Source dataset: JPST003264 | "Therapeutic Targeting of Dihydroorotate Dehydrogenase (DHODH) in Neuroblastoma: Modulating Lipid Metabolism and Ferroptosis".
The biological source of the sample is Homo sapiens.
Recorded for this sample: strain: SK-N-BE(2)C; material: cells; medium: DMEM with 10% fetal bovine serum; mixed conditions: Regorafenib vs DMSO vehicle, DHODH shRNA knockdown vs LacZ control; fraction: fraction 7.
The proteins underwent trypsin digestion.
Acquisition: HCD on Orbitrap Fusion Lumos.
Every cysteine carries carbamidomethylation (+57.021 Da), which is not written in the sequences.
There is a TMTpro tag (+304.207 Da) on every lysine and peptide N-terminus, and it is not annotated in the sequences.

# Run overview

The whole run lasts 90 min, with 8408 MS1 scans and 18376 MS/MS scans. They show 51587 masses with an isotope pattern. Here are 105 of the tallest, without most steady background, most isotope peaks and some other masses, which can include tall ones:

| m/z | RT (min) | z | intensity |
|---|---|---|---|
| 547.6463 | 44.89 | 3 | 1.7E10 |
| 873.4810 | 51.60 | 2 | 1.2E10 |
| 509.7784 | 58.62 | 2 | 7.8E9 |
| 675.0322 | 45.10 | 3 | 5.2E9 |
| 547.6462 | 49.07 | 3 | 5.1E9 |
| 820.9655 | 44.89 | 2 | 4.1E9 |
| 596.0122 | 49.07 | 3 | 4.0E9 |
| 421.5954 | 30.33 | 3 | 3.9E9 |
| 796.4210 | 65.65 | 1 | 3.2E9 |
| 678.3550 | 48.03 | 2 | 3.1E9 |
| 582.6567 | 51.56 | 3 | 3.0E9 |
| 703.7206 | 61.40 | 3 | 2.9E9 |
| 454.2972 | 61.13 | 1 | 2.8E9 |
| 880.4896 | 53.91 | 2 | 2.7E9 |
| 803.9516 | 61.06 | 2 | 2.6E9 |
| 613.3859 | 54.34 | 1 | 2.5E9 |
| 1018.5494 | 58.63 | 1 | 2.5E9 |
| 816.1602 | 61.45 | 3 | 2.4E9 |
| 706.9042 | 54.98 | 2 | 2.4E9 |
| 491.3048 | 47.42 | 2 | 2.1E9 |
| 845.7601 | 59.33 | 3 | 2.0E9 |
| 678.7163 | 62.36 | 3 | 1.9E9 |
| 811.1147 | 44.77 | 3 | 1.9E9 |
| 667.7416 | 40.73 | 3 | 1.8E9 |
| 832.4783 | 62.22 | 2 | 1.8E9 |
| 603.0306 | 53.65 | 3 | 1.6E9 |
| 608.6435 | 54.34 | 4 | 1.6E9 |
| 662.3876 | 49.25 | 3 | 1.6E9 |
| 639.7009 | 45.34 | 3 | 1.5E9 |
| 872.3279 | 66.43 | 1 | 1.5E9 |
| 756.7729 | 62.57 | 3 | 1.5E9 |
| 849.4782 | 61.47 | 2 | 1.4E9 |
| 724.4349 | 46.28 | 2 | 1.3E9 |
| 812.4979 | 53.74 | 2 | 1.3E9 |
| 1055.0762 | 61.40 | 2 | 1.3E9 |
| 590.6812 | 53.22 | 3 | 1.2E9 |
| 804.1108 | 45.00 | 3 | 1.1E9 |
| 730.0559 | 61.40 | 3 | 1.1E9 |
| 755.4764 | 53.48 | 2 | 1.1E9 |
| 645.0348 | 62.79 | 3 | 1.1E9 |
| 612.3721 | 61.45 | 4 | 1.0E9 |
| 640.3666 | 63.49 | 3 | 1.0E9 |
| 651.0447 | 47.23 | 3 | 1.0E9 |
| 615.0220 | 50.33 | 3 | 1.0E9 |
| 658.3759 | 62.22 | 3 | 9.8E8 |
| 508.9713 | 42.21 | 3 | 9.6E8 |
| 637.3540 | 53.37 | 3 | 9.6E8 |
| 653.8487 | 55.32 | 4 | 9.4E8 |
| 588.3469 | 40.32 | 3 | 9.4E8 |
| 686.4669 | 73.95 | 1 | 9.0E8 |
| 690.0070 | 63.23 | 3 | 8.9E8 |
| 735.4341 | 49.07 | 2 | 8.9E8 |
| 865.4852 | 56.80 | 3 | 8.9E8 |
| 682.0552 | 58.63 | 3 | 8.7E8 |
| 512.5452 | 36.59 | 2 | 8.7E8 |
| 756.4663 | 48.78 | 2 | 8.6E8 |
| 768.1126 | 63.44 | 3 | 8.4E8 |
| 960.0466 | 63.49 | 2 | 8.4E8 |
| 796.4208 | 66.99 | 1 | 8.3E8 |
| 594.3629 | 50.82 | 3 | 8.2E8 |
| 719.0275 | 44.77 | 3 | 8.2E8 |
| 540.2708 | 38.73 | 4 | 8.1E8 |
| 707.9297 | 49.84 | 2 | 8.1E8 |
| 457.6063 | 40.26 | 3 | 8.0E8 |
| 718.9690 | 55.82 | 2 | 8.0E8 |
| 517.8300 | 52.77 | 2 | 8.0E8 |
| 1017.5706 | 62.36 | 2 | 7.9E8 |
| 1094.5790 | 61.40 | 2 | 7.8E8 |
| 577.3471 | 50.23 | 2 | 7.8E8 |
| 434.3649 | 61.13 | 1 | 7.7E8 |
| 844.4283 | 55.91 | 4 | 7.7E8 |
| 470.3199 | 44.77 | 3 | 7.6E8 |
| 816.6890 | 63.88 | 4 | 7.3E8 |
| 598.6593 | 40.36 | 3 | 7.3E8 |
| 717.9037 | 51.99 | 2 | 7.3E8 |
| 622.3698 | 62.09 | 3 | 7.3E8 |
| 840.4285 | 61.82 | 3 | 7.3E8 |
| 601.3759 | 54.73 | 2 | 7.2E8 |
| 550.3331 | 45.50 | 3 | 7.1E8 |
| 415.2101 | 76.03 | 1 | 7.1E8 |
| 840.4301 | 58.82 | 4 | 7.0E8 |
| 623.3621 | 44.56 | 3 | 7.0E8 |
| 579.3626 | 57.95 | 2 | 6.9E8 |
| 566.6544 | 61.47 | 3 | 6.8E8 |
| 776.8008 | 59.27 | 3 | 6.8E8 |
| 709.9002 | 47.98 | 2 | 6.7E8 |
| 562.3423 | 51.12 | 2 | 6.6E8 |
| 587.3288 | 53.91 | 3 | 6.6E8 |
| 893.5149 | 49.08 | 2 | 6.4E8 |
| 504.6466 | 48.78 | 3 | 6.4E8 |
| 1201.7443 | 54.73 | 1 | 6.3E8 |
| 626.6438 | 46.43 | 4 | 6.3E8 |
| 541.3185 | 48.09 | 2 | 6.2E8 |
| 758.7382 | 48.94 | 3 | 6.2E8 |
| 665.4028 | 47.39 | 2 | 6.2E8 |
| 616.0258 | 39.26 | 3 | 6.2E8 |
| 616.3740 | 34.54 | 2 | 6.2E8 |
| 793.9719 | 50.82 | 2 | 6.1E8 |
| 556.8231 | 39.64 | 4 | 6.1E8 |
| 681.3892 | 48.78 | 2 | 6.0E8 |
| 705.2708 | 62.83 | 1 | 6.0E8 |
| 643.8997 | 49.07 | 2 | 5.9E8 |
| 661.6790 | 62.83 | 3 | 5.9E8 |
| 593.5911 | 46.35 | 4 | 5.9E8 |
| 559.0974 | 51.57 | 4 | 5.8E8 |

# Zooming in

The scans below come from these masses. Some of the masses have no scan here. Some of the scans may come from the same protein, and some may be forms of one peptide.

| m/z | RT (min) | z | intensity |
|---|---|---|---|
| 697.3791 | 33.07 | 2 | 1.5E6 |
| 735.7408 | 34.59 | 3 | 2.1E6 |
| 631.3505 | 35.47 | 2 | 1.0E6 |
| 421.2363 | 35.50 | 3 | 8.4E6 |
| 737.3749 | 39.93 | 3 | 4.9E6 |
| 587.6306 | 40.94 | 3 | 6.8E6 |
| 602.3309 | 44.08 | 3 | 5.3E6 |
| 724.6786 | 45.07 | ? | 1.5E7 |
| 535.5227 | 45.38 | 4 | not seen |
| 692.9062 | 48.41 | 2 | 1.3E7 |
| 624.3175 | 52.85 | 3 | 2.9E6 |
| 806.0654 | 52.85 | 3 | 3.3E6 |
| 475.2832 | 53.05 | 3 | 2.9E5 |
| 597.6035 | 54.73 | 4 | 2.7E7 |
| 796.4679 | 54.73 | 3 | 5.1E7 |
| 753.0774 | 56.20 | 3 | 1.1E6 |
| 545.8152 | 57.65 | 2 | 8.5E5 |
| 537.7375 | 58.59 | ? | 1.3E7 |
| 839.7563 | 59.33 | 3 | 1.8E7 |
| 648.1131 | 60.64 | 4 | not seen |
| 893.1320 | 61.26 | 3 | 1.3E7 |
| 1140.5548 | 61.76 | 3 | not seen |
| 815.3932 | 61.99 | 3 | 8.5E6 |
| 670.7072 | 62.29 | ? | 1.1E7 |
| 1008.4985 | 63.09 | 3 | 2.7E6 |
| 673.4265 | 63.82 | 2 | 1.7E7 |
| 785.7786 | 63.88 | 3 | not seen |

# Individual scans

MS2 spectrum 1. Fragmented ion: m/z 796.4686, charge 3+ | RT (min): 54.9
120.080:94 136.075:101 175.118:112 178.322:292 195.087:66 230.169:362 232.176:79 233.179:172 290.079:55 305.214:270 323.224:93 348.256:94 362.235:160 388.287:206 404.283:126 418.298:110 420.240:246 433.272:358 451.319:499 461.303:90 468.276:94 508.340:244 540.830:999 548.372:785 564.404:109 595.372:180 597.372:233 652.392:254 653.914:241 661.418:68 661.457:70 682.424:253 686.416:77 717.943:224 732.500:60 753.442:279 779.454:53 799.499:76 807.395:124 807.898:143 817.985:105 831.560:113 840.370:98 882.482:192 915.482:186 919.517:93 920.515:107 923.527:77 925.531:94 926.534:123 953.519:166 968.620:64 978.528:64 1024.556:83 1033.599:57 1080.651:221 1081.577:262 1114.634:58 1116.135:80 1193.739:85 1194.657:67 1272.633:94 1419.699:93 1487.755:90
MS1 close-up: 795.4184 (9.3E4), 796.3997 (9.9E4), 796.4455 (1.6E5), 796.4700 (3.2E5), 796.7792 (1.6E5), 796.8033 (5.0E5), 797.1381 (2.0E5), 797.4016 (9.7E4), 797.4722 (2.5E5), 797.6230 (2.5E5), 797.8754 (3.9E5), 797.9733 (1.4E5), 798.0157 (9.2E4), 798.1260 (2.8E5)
Plausible peptides:
1. DKLDILGAAETGSGK (0.99)
Protein: ATP-dependent RNA helicase DDX24 (DDX24, Q9GZR7)
Explained peaks: 305.214 [cleaved tag], 420.240 [b1], 451.319 [y1], 508.340 [y2], 540.830 [b4++], 595.372 [y3], 597.372 [b5++], 652.392 [y4], 653.914 [b6++], 661.418 [KLD internal], 682.424 [b7++], 717.943 [b8++], 753.442 [y5], 817.985 [b10++], 882.482 [y6], 953.519 [y7], 1024.556 [y8], 1080.651 [b4], 1081.577 [y9], 1193.739 [b5], 1194.657 [y10]
Further peaks fit a co-eluting peptide: GAPPSSNIEDFHGLLPK [z=3] - 433.272 [b2], 548.372 [y2], 661.457 [y3], 831.560 [y5], 915.482 [b7], 968.620 [y6], 1272.633 [b10], 1419.699 [b11]

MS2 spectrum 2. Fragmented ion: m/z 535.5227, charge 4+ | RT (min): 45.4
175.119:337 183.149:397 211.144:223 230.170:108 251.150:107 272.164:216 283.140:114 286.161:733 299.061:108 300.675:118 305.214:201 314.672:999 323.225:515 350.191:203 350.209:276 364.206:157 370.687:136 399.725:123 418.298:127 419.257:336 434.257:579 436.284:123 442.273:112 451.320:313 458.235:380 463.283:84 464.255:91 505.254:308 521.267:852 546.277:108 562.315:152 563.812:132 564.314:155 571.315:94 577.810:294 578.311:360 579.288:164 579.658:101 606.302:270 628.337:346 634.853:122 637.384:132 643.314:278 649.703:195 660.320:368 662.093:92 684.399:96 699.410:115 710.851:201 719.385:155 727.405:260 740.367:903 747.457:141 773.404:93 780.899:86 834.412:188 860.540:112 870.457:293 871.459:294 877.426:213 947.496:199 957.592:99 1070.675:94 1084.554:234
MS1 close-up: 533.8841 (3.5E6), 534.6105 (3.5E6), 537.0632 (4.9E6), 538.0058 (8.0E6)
Plausible peptides:
1. NCPELHHLDLTGCLR (0.99)
Protein: F-box/LRR-repeat protein 15 (FBXL15, Q9H469)
Explained peaks: 175.119 [y1], 305.214 [cleaved tag], 419.257 [b1], 505.254 [y4], 579.288 [b2], 606.302 [y5], 710.851 [b9++], 719.385 [y6], 780.899 [y13++], 834.412 [y7], 947.496 [y8], 1084.554 [y9]

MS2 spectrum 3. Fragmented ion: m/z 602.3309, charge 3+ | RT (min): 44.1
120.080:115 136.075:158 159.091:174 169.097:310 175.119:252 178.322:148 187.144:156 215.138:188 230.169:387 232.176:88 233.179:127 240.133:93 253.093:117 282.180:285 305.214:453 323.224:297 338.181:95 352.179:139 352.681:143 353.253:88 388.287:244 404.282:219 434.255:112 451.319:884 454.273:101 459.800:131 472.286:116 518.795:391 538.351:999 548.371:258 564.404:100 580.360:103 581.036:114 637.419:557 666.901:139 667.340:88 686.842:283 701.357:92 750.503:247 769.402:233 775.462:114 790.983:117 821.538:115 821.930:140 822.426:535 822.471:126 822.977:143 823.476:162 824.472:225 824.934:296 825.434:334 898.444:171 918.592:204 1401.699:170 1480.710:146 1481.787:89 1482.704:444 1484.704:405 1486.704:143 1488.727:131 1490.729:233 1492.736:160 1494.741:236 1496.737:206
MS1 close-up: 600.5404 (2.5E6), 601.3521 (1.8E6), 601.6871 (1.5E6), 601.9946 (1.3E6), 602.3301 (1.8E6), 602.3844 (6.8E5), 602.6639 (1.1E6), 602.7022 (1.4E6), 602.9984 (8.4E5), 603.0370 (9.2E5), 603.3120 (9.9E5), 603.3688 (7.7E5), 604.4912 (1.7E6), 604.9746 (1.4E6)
Plausible peptides:
1. VSYDEWNRK (0.95)
Protein: Glycogen debranching enzyme (AGL, P35573)
Explained peaks: 136.075 [imm. Y], 159.091 [imm. W], 305.214 [cleaved tag], 404.282 [b1], 451.319 [y1], 454.273 [y4++], 518.795 [y5++], 701.357 [y8++], 769.402 [b4], 898.444 [b5], 1401.699 [y8]

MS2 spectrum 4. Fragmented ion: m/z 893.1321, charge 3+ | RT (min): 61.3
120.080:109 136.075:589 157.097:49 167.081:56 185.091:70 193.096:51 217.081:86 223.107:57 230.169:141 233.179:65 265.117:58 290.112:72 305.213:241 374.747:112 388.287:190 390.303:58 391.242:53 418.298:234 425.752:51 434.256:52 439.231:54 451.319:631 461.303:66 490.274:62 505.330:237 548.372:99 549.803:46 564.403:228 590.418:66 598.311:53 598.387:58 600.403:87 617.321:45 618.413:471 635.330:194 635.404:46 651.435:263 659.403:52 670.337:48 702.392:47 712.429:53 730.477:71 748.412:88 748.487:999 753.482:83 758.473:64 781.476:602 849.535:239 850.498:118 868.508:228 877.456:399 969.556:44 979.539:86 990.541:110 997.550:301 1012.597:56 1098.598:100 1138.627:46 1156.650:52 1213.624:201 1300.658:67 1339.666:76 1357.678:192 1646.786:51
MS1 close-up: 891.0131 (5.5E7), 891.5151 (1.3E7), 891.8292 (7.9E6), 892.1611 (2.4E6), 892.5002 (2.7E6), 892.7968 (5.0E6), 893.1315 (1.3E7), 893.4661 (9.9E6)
Plausible peptides:
1. LSLYSETDSGYGSYTPSLK as its M+1 isotope (0.99)
Protein: Tripartite motif-containing protein 67 (TRIM67, Q6ZTA4)
Explained peaks: 136.075 [imm. Y], 157.097 [PS-CO internal], 167.081 [PS-H2O internal], 185.091 [PS internal], 217.081 [SE internal], 265.117 [YT internal], 305.213 [cleaved tag], 374.747 [y4++], 390.303 [a1], 418.298 [b1], 451.319 [y1], 505.330 [b2], 564.403 [y2], 590.418 [a3], 600.403 [b3-H2O], 618.413 [b3], 651.435 [y3], 730.477 [y4-H2O], 748.487 [y4], 753.482 [a4], 781.476 [b4], 849.535 [y5], 850.498 [b5-H2O], 868.508 [b5], 969.556 [a6], 979.539 [b6-H2O], 997.550 [b6], 1012.597 [y6], 1098.598 [b7], 1156.650 [y8], 1213.624 [b8], 1300.658 [b9], 1339.666 [b10-H2O], 1357.678 [b10], 1646.786 [b13-H2O]

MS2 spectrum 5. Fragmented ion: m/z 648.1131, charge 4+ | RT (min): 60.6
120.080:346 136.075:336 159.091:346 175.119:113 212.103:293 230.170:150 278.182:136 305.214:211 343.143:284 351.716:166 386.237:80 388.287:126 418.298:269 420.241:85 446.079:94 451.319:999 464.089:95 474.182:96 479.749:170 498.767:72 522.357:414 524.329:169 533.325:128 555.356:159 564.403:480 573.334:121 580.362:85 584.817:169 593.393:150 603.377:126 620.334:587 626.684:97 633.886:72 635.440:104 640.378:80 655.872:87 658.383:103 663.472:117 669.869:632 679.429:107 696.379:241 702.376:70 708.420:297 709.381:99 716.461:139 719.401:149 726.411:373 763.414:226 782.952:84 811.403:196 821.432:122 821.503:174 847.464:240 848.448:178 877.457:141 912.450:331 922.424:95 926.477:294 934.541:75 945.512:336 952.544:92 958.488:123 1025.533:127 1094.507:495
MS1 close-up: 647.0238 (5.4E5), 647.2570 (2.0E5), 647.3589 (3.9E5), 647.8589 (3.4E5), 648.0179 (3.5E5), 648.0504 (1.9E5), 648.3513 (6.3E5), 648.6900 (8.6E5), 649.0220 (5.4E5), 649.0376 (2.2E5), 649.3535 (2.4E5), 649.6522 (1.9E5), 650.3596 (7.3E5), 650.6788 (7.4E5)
Plausible peptides:
1. DSSQVHPLAVLLLTDGDVHIR (0.99)
Protein: ATP-dependent RNA helicase DHX30 (DHX30, Q7L2E3)
Explained peaks: 175.119 [y1], 305.214 [cleaved tag], 420.241 [b1], 479.749 [b6++], 524.329 [y4], 584.817 [b8++], 620.334 [b9++], 669.869 [b10++], 696.379 [y6], 726.411 [b11++], 782.952 [b12++], 811.403 [y7], 821.432 [b5], 912.450 [y8], 934.541 [y17++], 958.488 [b6], 1025.533 [y9]

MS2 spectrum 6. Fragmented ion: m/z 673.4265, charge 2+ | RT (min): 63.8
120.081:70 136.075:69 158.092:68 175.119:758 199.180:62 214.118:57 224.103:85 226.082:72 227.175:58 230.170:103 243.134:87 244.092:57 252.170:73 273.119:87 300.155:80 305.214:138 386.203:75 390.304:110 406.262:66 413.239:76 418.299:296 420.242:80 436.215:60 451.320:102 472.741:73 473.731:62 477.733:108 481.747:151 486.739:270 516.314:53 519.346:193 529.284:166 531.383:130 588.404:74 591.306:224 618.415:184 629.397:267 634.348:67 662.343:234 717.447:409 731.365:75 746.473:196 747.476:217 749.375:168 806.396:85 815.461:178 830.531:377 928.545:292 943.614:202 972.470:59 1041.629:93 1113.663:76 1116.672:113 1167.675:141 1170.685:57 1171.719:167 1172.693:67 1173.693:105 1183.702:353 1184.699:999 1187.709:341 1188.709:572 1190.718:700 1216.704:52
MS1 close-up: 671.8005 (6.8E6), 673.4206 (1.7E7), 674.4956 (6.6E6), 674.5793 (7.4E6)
Plausible peptides:
1. LLGELILDR (0.45)
2. LLGELLLDR (0.45)
Protein: Calcium-binding protein 39-like (CAB39L, Q9H9S4) (or a close relative)
Explained peaks (top candidate): 158.092 [y1-NH3], 175.119 [y1], 273.119 [y2-NH3], 300.155 [LGE internal], 305.214 [cleaved tag], 386.203 [y3-NH3], 390.304 [a1], 413.239 [LGEL internal], 418.299 [b1], 516.314 [y4], 531.383 [b2], 588.404 [b3], 629.397 [y5], 717.447 [b4], 815.461 [y7], 830.531 [b5], 928.545 [y8], 943.614 [b6], 1171.719 [b8]

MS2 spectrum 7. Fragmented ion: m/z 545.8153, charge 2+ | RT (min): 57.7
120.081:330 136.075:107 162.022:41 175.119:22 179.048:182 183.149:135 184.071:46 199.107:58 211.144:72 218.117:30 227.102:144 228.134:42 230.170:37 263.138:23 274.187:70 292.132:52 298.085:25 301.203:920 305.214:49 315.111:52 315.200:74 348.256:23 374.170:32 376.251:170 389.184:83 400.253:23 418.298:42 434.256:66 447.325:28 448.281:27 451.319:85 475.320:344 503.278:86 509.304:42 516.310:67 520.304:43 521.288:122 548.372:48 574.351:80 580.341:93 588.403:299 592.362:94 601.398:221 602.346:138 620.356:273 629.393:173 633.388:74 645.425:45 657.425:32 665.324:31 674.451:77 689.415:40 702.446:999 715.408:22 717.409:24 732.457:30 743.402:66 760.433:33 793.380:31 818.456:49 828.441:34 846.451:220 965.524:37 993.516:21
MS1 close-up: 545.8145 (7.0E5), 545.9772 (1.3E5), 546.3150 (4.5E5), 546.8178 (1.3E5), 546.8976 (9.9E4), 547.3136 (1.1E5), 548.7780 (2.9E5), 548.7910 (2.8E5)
Plausible peptides:
1. AVLNPLC (0.99)
Protein: Protein transport protein Sec23A (SEC23A, Q15436) (or a close relative)
Explained peaks: 179.048 [y1], 292.132 [y2], 305.214 [cleaved tag], 348.256 [a1], 376.251 [b1], 389.184 [y3], 447.325 [a2], 475.320 [b2], 588.403 [b3], 674.451 [a4], 702.446 [b4]

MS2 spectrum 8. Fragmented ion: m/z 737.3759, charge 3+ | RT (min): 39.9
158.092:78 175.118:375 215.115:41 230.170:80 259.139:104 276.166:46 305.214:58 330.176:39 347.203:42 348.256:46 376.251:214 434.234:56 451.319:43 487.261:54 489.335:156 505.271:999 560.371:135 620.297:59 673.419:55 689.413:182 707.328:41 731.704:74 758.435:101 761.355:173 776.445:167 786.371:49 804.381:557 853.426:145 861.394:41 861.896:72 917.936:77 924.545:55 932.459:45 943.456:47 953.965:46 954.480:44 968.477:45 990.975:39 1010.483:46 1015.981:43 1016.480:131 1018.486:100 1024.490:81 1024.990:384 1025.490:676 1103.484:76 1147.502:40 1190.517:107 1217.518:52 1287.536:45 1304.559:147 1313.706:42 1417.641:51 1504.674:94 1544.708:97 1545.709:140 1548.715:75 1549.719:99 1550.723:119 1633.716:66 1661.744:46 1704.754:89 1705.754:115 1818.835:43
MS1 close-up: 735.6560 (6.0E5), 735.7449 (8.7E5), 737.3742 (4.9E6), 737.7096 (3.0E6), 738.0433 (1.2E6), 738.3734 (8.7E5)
Plausible peptides:
1. AIAESLNSCRPSDASATR (0.99)
Protein: BRCA1-A complex subunit RAP80 (UIMC1, Q96RL1)
Explained peaks: 158.092 [y1-NH3], 175.118 [y1], 259.139 [y2-NH3], 276.166 [y2], 305.214 [cleaved tag], 330.176 [y3-NH3], 347.203 [y3], 348.256 [a1], 376.251 [b1], 434.234 [y4], 487.261 [y5-H2O], 489.335 [b2], 505.271 [y5], 560.371 [b3], 620.297 [y6], 689.413 [b4], 707.328 [y7], 731.704 [parent-NH3+++], 758.435 [b5-H2O], 761.355 [y14++], 776.445 [b5], 786.371 [y8-H2O], 804.381 [y8], 853.426 [b13++], 861.394 [y16++], 861.896 [y16++ isotope], 917.936 [y17++], 932.459 [b15++], 943.456 [y9-NH3], 1103.484 [y10-NH3], 1190.517 [y11-NH3], 1304.559 [y12-NH3], 1417.641 [y13-NH3], 1504.674 [y14-NH3], 1633.716 [y15-NH3], 1704.754 [y16-NH3], 1705.754 [y16-NH3 isotope]

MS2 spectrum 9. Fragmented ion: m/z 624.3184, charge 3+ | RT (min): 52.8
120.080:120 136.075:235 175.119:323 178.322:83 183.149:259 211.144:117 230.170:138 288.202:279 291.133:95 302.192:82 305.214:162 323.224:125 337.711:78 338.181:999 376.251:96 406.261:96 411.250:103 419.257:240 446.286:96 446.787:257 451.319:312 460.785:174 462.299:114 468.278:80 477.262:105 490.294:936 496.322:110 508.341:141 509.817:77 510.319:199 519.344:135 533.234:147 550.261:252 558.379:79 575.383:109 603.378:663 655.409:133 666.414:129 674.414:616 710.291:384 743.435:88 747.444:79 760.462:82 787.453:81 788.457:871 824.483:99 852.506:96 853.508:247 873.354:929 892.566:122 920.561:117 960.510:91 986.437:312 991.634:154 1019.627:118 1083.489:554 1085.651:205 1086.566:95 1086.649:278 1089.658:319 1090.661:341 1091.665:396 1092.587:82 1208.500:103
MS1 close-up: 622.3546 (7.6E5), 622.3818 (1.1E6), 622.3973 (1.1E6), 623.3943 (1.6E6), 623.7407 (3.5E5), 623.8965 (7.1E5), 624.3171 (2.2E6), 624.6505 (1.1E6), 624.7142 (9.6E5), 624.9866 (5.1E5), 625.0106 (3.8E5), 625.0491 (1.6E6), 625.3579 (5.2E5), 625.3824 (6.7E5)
Plausible peptides:
1. NALANPLYCPDYR (0.99)
Protein: Cytochrome b-c1 complex subunit 2, mitochondrial (UQCRC2, P22695)
Explained peaks: 136.075 [imm. Y], 175.119 [y1], 183.149 [PL-CO internal], 211.144 [PL internal], 305.214 [cleaved tag], 338.181 [y2], 419.257 [b1], 462.299 [a2], 490.294 [b2], 533.234 [y4-NH3], 550.261 [y4], 575.383 [a3], 603.378 [b3], 674.414 [b4], 710.291 [y5], 760.462 [a5], 788.457 [b5], 873.354 [y6], 986.437 [y7], 1083.489 [y8]
Further peaks fit a co-eluting peptide: RFVNVVPTFGK [z=3] - 451.319 [y1], 508.341 [y2], 655.409 [y3], 853.508 [y5], 920.561 [b5], 1019.627 [b6]

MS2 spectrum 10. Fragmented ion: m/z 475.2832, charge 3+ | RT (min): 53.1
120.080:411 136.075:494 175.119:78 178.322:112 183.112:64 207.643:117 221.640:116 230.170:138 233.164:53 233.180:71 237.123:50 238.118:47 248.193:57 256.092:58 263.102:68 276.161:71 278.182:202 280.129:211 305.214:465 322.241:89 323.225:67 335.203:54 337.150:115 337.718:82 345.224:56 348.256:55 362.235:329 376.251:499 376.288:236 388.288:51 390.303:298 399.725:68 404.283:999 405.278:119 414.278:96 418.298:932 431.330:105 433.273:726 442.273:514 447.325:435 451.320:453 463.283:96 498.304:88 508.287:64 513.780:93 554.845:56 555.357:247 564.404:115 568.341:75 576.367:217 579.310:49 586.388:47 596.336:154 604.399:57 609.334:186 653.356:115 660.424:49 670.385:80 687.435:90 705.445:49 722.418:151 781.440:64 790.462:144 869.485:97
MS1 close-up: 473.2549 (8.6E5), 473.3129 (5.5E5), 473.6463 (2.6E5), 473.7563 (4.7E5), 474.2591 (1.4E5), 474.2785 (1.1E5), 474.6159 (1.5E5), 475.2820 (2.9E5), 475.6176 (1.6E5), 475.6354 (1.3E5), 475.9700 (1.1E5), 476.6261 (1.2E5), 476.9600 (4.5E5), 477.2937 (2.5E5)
Plausible peptides:
1. HLFLTYLGR (0.99)
Protein: Transcription termination factor 3, mitochondrial (MTERF3, Q96E29)
Explained peaks: 120.080 [imm. F], 136.075 [imm. Y], 175.119 [y1], 221.640 [b1++], 278.182 [b2++], 305.214 [cleaved tag], 345.224 [y3], 414.278 [a1], 442.273 [b1], 508.287 [y4], 555.357 [b2], 609.334 [y5], 722.418 [y6], 869.485 [y7]

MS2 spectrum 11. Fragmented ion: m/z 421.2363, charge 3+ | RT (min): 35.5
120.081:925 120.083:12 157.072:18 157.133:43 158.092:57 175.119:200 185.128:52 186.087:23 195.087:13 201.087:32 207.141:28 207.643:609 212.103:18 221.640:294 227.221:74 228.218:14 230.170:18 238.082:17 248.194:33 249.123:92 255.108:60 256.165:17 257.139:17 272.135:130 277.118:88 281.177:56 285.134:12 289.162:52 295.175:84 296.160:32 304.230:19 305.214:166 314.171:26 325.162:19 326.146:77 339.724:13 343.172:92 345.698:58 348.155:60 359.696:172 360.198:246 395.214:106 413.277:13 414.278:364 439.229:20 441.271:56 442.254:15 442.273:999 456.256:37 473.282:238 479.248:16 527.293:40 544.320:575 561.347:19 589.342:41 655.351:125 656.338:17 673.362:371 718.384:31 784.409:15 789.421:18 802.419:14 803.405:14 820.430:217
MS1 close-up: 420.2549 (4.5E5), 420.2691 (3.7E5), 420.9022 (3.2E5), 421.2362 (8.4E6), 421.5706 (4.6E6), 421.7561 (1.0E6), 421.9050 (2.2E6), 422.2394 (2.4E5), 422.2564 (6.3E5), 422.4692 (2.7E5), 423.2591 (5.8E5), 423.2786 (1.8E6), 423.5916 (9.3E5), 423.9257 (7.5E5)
Plausible peptides:
1. HFEALANR (0.99)
Protein: Protein transport protein Sec23A (SEC23A, Q15436)
Explained peaks: 120.081 [imm. F], 157.133 [AL-CO internal], 158.092 [y1-NH3], 175.119 [y1], 185.128 [AL internal], 186.087 [AN internal], 201.087 [EA internal], 221.640 [b1++], 249.123 [FE-CO internal], 256.165 [ALA internal], 272.135 [y2-NH3], 277.118 [FE internal], 289.162 [y2], 295.175 [b2++], 296.160 [EAL-H2O internal], 305.214 [cleaved tag], 314.171 [EAL internal], 343.172 [y3-NH3], 348.155 [FEA internal], 359.696 [b3++], 360.198 [y3], 395.214 [b4++], 414.278 [a1], 442.273 [b1], 456.256 [y4-NH3], 473.282 [y4], 527.293 [y5-NH3], 544.320 [y5], 561.347 [a2], 589.342 [b2], 655.351 [y6-H2O], 656.338 [y6-NH3], 673.362 [y6], 718.384 [b3], 789.421 [b4], 802.419 [y7-H2O], 803.405 [y7-NH3], 820.430 [y7]

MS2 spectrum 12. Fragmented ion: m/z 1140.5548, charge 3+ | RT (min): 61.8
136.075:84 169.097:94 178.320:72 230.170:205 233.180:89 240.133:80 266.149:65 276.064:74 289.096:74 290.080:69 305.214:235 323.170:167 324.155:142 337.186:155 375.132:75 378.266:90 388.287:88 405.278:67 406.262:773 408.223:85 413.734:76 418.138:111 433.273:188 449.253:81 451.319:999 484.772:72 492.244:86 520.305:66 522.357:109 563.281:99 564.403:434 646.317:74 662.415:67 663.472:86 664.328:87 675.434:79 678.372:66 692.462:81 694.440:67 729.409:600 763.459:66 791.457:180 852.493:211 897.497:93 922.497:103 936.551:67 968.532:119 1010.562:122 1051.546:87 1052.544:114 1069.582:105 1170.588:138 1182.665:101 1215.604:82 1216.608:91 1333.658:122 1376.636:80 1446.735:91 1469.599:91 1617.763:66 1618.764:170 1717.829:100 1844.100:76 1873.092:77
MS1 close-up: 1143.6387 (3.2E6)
Plausible peptides:
1. TPPEPAATLCEQCDVLYCSACQLK (0.99)
Protein: Tripartite motif-containing protein 67 (TRIM67, Q6ZTA4)
Explained peaks: 136.075 [imm. Y], 169.097 [PA internal], 240.133 [PAA internal], 276.064 [CD internal], 289.096 [QC internal], 290.080 [CE internal], 305.214 [cleaved tag], 324.155 [PPE internal], 375.132 [CDV internal], 378.266 [a1], 406.262 [b1], 418.138 [CEQ internal], 451.319 [y1], 492.244 [PPEPA internal], 563.281 [PPEPAA internal], 564.403 [y2], 675.434 [y3-NH3], 692.462 [y3], 729.409 [b4], 852.493 [y4], 897.497 [b6], 968.532 [b7], 1010.562 [y6], 1069.582 [b8], 1170.588 [y7], 1182.665 [b9], 1333.658 [y8], 1446.735 [y9]

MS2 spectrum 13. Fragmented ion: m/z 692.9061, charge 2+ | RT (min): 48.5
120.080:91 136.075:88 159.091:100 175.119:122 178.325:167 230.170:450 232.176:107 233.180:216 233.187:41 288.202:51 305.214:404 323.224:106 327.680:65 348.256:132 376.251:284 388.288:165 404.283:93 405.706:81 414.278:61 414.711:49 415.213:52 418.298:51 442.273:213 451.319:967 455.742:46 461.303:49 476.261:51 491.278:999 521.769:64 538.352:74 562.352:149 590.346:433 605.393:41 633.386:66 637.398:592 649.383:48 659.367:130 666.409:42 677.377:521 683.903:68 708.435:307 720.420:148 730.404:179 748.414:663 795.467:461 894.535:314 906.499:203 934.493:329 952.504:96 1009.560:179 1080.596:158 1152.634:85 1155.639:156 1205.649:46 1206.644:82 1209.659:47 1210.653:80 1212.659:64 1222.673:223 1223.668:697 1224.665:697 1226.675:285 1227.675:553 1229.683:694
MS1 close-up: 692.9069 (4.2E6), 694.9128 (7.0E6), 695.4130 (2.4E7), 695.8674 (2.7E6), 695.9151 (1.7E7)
Plausible peptides:
1. ADVSAWK (0.99)
Protein: ATP-dependent RNA helicase DDX24 (DDX24, Q9GZR7)
Explained peaks: 159.091 [imm. W], 305.214 [cleaved tag], 348.256 [a1], 376.251 [b1], 451.319 [y1], 491.278 [b2], 562.352 [a3], 590.346 [b3], 637.398 [y2], 649.383 [a4], 659.367 [b4-H2O], 677.377 [b4], 683.903 [parent-H2O++], 708.435 [y3], 720.420 [a5], 730.404 [b5-H2O], 748.414 [b5], 795.467 [y4], 894.535 [y5], 906.499 [a6], 934.493 [b6], 1009.560 [y6]

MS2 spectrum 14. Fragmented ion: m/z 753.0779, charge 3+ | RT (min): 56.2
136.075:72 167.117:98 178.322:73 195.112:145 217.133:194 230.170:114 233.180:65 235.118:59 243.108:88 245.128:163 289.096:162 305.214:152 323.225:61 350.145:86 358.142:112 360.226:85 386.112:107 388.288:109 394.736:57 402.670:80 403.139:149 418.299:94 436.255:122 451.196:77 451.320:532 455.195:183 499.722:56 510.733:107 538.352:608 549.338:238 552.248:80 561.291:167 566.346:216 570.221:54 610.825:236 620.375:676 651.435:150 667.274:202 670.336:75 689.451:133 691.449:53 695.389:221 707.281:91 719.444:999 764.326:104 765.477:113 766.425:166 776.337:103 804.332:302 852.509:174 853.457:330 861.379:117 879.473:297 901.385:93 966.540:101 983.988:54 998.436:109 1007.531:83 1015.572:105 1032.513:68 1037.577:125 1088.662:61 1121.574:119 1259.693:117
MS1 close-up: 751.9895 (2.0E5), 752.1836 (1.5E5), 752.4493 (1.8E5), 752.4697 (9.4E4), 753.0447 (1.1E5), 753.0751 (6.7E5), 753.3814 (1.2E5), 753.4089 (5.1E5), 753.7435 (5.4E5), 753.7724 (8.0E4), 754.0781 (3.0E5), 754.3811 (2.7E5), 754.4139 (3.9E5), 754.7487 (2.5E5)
Plausible peptides:
1. MIAVCQNVALSAEDK (0.99)
Protein: Large ribosomal subunit protein uL10m (MRPL10, Q7Z7H8)
Explained peaks: 243.108 [QN internal], 289.096 [CQ internal], 305.214 [cleaved tag], 403.139 [CQN internal], 436.255 [b1], 451.320 [y1], 549.338 [b2], 566.346 [y2], 620.375 [b3], 691.449 [a4], 695.389 [y3], 719.444 [b4], 766.425 [y4], 853.457 [y5], 879.473 [b5], 966.540 [y6], 1007.531 [b6], 1037.577 [y7], 1121.574 [b7]

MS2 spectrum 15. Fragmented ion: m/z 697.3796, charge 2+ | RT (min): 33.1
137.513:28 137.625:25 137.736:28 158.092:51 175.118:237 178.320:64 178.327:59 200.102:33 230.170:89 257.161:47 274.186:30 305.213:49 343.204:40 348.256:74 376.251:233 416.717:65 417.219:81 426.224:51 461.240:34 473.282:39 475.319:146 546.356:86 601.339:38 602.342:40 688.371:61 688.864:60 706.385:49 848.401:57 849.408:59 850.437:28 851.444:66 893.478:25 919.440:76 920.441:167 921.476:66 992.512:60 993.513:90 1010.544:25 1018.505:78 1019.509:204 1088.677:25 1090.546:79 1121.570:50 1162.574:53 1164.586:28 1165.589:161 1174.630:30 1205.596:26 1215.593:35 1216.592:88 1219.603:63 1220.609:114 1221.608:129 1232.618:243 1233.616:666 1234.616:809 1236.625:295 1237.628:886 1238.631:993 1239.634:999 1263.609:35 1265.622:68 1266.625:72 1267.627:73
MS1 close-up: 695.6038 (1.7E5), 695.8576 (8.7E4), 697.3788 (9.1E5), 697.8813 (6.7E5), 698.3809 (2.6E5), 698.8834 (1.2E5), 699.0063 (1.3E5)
Plausible peptides:
1. AVACSGAAQVR (0.99)
Protein: Symplekin (SYMPK, Q92797)
Explained peaks: 158.092 [y1-NH3], 175.118 [y1], 257.161 [y2-NH3], 274.186 [y2], 305.213 [cleaved tag], 348.256 [a1], 376.251 [b1], 473.282 [y4], 475.319 [b2], 546.356 [b3], 601.339 [y6], 688.371 [y7], 688.864 [parent-NH3++], 706.385 [b4], 848.401 [y8], 849.408 [y8 isotope], 850.437 [b6], 893.478 [a7], 919.440 [y9], 921.476 [b7], 992.512 [b8], 1018.505 [y10]

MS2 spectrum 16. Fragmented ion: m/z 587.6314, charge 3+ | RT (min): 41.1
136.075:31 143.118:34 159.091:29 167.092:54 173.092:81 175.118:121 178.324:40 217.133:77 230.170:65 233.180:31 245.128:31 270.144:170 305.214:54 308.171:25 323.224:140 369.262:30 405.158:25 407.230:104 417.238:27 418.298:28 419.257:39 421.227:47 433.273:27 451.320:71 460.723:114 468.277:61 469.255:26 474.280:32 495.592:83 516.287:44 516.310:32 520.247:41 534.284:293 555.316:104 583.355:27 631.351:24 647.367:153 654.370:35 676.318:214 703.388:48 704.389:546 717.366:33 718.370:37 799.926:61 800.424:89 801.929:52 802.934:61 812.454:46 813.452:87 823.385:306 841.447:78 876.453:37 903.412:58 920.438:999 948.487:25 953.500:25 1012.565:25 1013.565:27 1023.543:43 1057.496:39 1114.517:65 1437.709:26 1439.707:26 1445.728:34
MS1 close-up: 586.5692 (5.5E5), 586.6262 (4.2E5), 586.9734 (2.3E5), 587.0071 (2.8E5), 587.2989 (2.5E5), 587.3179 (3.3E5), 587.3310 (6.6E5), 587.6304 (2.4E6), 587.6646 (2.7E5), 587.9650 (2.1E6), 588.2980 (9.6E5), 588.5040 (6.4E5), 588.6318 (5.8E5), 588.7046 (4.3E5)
Plausible peptides:
1. NDLGHPFCNNLR (0.99)
Protein: Glycogen debranching enzyme (AGL, P35573)
Explained peaks: 175.118 [y1], 217.133 [PF-CO internal], 245.128 [PF internal], 305.214 [cleaved tag], 308.171 [LGH internal], 405.158 [PFC internal], 419.257 [b1], 421.227 [b5++], 460.723 [y7++], 516.287 [y4], 534.284 [b2], 647.367 [b3], 676.318 [y5], 704.389 [b4], 813.452 [a5], 823.385 [y6], 841.447 [b5], 903.412 [y7-NH3], 920.438 [y7], 1057.496 [y8], 1114.517 [y9]

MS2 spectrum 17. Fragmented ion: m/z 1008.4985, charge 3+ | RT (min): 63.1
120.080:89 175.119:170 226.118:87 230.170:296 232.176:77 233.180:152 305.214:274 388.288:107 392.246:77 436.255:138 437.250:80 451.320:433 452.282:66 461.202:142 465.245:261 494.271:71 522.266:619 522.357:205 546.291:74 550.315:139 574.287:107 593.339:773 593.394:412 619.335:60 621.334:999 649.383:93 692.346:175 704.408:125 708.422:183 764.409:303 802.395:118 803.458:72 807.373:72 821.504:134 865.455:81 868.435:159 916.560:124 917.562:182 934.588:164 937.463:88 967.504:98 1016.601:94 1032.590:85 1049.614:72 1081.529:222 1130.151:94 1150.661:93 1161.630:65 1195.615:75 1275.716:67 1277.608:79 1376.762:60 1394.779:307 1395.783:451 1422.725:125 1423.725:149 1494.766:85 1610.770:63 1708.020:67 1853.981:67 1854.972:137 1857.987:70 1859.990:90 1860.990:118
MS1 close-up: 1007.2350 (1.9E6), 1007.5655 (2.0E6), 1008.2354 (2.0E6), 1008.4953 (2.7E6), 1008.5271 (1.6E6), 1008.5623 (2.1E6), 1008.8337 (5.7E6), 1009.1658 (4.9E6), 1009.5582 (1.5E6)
Plausible peptides:
1. MPPFTHSPVDGYILELDDGAGGQFR (0.90)
Protein: Tripartite motif-containing protein 67 (TRIM67, Q6ZTA4)
Explained peaks: 120.080 [imm. F], 175.119 [y1], 305.214 [cleaved tag], 436.255 [b1], 692.346 [y7], 807.373 [y8], 1277.608 [y12], 1610.770 [y15]

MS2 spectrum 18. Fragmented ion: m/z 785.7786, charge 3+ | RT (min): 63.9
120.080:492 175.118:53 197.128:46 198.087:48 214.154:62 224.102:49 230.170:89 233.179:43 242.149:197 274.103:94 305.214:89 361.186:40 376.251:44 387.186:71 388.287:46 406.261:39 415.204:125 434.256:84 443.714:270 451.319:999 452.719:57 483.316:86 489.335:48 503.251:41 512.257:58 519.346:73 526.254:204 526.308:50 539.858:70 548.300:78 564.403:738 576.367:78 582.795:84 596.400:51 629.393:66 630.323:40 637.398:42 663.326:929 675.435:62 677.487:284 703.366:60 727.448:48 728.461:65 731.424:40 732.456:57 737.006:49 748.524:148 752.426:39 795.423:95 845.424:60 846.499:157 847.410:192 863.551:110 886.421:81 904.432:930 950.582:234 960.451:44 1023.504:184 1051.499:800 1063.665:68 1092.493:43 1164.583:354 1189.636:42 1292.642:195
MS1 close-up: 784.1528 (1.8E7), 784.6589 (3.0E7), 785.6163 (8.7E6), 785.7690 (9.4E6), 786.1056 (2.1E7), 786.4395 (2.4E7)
Plausible peptides:
1. ENDPSGFLQISDALIK (0.90)
Protein: Tripartite motif-containing protein 67 (TRIM67, Q6ZTA4)
Explained peaks: 120.080 [imm. F], 214.154 [LQ-CO internal], 242.149 [LQ internal], 274.103 [SDA internal], 305.214 [cleaved tag], 387.186 [ISDA internal], 406.261 [a1], 434.256 [b1], 451.319 [y1], 548.300 [b2], 564.403 [y2], 630.323 [PSGFLQ internal], 663.326 [b3], 677.487 [y3], 748.524 [y4], 847.410 [b5], 863.551 [y5], 886.421 [b6-H2O], 904.432 [b6], 950.582 [y6], 1023.504 [a7], 1051.499 [b7], 1063.665 [y7], 1164.583 [b8], 1292.642 [b9]

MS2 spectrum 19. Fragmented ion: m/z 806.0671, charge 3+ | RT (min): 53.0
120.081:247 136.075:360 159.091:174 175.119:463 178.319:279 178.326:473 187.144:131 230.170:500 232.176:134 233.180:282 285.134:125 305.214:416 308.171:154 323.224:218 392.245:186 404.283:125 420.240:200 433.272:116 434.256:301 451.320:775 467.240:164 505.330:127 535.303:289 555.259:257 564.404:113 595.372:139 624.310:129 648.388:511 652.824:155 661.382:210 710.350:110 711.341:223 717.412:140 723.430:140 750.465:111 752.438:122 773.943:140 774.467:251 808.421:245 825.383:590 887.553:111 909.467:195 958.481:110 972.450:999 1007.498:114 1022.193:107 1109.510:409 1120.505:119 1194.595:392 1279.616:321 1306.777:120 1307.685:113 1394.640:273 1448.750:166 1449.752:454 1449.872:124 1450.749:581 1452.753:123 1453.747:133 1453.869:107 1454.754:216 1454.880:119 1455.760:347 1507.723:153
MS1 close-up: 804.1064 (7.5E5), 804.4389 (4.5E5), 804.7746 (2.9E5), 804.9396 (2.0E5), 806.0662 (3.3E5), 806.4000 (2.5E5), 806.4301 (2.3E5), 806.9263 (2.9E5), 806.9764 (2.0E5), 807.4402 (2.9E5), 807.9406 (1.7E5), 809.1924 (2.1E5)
Plausible peptides:
1. ETLCTIDGLHFNSTYNAR (0.99)
Protein: Tripartite motif-containing protein 67 (TRIM67, Q6ZTA4)
Explained peaks: 120.081 [imm. F], 136.075 [imm. Y], 175.119 [y1], 285.134 [HF internal], 305.214 [cleaved tag], 308.171 [GLH internal], 434.256 [b1], 535.303 [b2], 555.259 [y9++], 624.310 [y5], 648.388 [b3], 711.341 [y6], 808.421 [b4], 825.383 [y7], 909.467 [b5], 972.450 [y8], 1109.510 [y9], 1194.595 [b8], 1279.616 [y11], 1307.685 [b9], 1394.640 [y12], 1507.723 [y13]

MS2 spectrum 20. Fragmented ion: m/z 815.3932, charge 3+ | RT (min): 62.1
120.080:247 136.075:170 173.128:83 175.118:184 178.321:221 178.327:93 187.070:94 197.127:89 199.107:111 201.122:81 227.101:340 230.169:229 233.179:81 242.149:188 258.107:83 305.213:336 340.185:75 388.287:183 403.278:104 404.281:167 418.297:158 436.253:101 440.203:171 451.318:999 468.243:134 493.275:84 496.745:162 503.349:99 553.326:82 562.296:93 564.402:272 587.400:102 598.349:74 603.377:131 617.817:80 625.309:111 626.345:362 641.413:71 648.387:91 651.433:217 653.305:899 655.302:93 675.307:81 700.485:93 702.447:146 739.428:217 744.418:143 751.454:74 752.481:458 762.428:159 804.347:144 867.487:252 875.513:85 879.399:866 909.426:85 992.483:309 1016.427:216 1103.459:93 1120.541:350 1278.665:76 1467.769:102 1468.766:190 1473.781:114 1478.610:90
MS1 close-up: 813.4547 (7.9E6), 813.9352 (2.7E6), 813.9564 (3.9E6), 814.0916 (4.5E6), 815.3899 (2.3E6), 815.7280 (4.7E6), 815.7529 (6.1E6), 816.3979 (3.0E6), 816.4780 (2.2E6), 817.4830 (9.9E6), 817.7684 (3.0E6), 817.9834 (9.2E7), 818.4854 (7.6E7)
Plausible peptides:
1. SSFLQVFNNSPDESSYYR (0.99)
Protein: Protein transport protein Sec23A (SEC23A, Q15436)
Explained peaks: 120.080 [imm. F], 136.075 [imm. Y], 175.118 [y1], 305.213 [cleaved tag], 598.349 [a3], 626.345 [b3], 675.307 [y5], 739.428 [b4], 804.347 [y6], 867.487 [b5], 1016.427 [y8], 1103.459 [y9], 1478.610 [y12]

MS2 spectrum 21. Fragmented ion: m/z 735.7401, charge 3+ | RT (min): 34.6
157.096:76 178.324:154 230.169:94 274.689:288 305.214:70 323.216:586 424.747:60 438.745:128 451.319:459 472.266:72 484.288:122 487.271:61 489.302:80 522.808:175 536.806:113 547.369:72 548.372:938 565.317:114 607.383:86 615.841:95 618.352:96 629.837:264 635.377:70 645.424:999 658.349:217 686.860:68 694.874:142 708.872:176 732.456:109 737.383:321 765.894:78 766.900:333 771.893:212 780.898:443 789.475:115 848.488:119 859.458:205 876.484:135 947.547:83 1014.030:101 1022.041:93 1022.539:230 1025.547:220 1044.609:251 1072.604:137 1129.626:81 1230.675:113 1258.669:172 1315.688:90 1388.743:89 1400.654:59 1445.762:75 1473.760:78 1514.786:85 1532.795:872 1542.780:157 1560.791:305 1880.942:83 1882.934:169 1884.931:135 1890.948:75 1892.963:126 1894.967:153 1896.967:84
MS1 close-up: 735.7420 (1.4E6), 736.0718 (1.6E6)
Plausible peptides:
1. SRSPGSPVGEGTGSPPK (0.99)
Protein: Alpha-adducin (ADD1, P35611)
Explained peaks: 157.096 [VG internal], 274.689 [y2++], 305.214 [cleaved tag], 323.216 [y3++], 438.745 [b6++], 451.319 [y1], 487.271 [b7++], 536.806 [b8++], 548.372 [y2], 565.317 [b9++], 607.383 [a3], 618.352 [b3-NH3], 629.837 [b10++], 635.377 [b3], 645.424 [y3], 658.349 [b11++], 708.872 [b12++], 732.456 [y4], 737.383 [b13++], 771.893 [b14-H2O++], 780.898 [b14++], 789.475 [y5], 848.488 [a6], 859.458 [b6-NH3], 876.484 [b6], 947.547 [y7], 1044.609 [a8], 1072.604 [b8], 1129.626 [b9], 1230.675 [a10], 1258.669 [b10], 1315.688 [b11], 1445.762 [a13], 1473.760 [b13], 1532.795 [a14], 1542.780 [b14-H2O], 1560.791 [b14]

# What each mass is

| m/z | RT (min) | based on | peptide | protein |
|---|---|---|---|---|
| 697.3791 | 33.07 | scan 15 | AVACSGAAQVR | SYMPK |
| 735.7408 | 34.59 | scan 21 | SRSPGSPVGEGTGSPPK | ADD1 |
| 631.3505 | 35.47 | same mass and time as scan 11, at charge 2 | HFEALANR | SEC23A |
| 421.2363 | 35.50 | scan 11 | HFEALANR | SEC23A |
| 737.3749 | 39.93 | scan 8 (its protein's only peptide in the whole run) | AIAESLNSCRPSDASATR | UIMC1 (rests on one peptide) |
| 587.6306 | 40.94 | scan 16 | NDLGHPFCNNLR | AGL |
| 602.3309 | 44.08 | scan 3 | VSYDEWNRK | AGL |
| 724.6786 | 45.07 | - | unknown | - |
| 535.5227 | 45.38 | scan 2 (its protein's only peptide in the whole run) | NCPELHHLDLTGCLR | FBXL15 (rests on one peptide) |
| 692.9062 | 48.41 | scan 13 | ADVSAWK | DDX24 |
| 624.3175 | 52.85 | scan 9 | NALANPLYCPDYR | UQCRC2 |
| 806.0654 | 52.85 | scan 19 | ETLCTIDGLHFNSTYNAR | TRIM67 |
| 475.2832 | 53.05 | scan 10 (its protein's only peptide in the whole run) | HLFLTYLGR | MTERF3 (rests on one peptide) |
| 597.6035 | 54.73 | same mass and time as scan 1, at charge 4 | DKLDILGAAETGSGK | DDX24 |
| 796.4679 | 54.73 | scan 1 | DKLDILGAAETGSGK | DDX24 |
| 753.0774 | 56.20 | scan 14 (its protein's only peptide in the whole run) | MIAVCQNVALSAEDK | MRPL10 (rests on one peptide) |
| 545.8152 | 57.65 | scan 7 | AVLNPLC | SEC23A (or a close relative) |
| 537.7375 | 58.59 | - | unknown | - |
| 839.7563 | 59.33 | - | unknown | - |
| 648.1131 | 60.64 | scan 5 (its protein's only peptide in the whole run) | DSSQVHPLAVLLLTDGDVHIR | DHX30 (rests on one peptide) |
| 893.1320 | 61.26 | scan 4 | LSLYSETDSGYGSYTPSLK as its M+1 isotope | TRIM67 |
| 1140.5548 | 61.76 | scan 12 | TPPEPAATLCEQCDVLYCSACQLK | TRIM67 |
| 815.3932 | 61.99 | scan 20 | SSFLQVFNNSPDESSYYR | SEC23A |
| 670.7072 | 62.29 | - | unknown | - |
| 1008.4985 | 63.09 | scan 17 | MPPFTHSPVDGYILELDDGAGGQFR | TRIM67 |
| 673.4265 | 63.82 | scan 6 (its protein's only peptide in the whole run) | LLGELILDR (I or L uncertain) | CAB39L (or a close relative) (rests on one peptide) |
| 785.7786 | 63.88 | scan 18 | ENDPSGFLQISDALIK | TRIM67 |

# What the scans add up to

- Scans 1 and 13: 2 peptides of ATP-dependent RNA helicase DDX24 (DDX24, Q9GZR7). These scans cover residues 189-195 and 229-243 of its 859 residues.
- Scans 3 and 16: 2 peptides of Glycogen debranching enzyme (AGL, P35573). These scans cover residues 950-961 and 1322-1330 of its 1532 residues.
- Scans 4, 12, 17, 18 and 19: 5 peptides of Tripartite motif-containing protein 67 (TRIM67, Q6ZTA4). These scans cover residues 102-120, 214-237, 450-465, 536-560 and 567-584 of its 783 residues.
- Scans 7, 11 and 20: 3 peptides of Protein transport protein Sec23A (SEC23A, Q15436). These scans cover residues 68-74, 330-337 and 587-604 of its 765 residues. 1 of the peptides could also come from a close relative.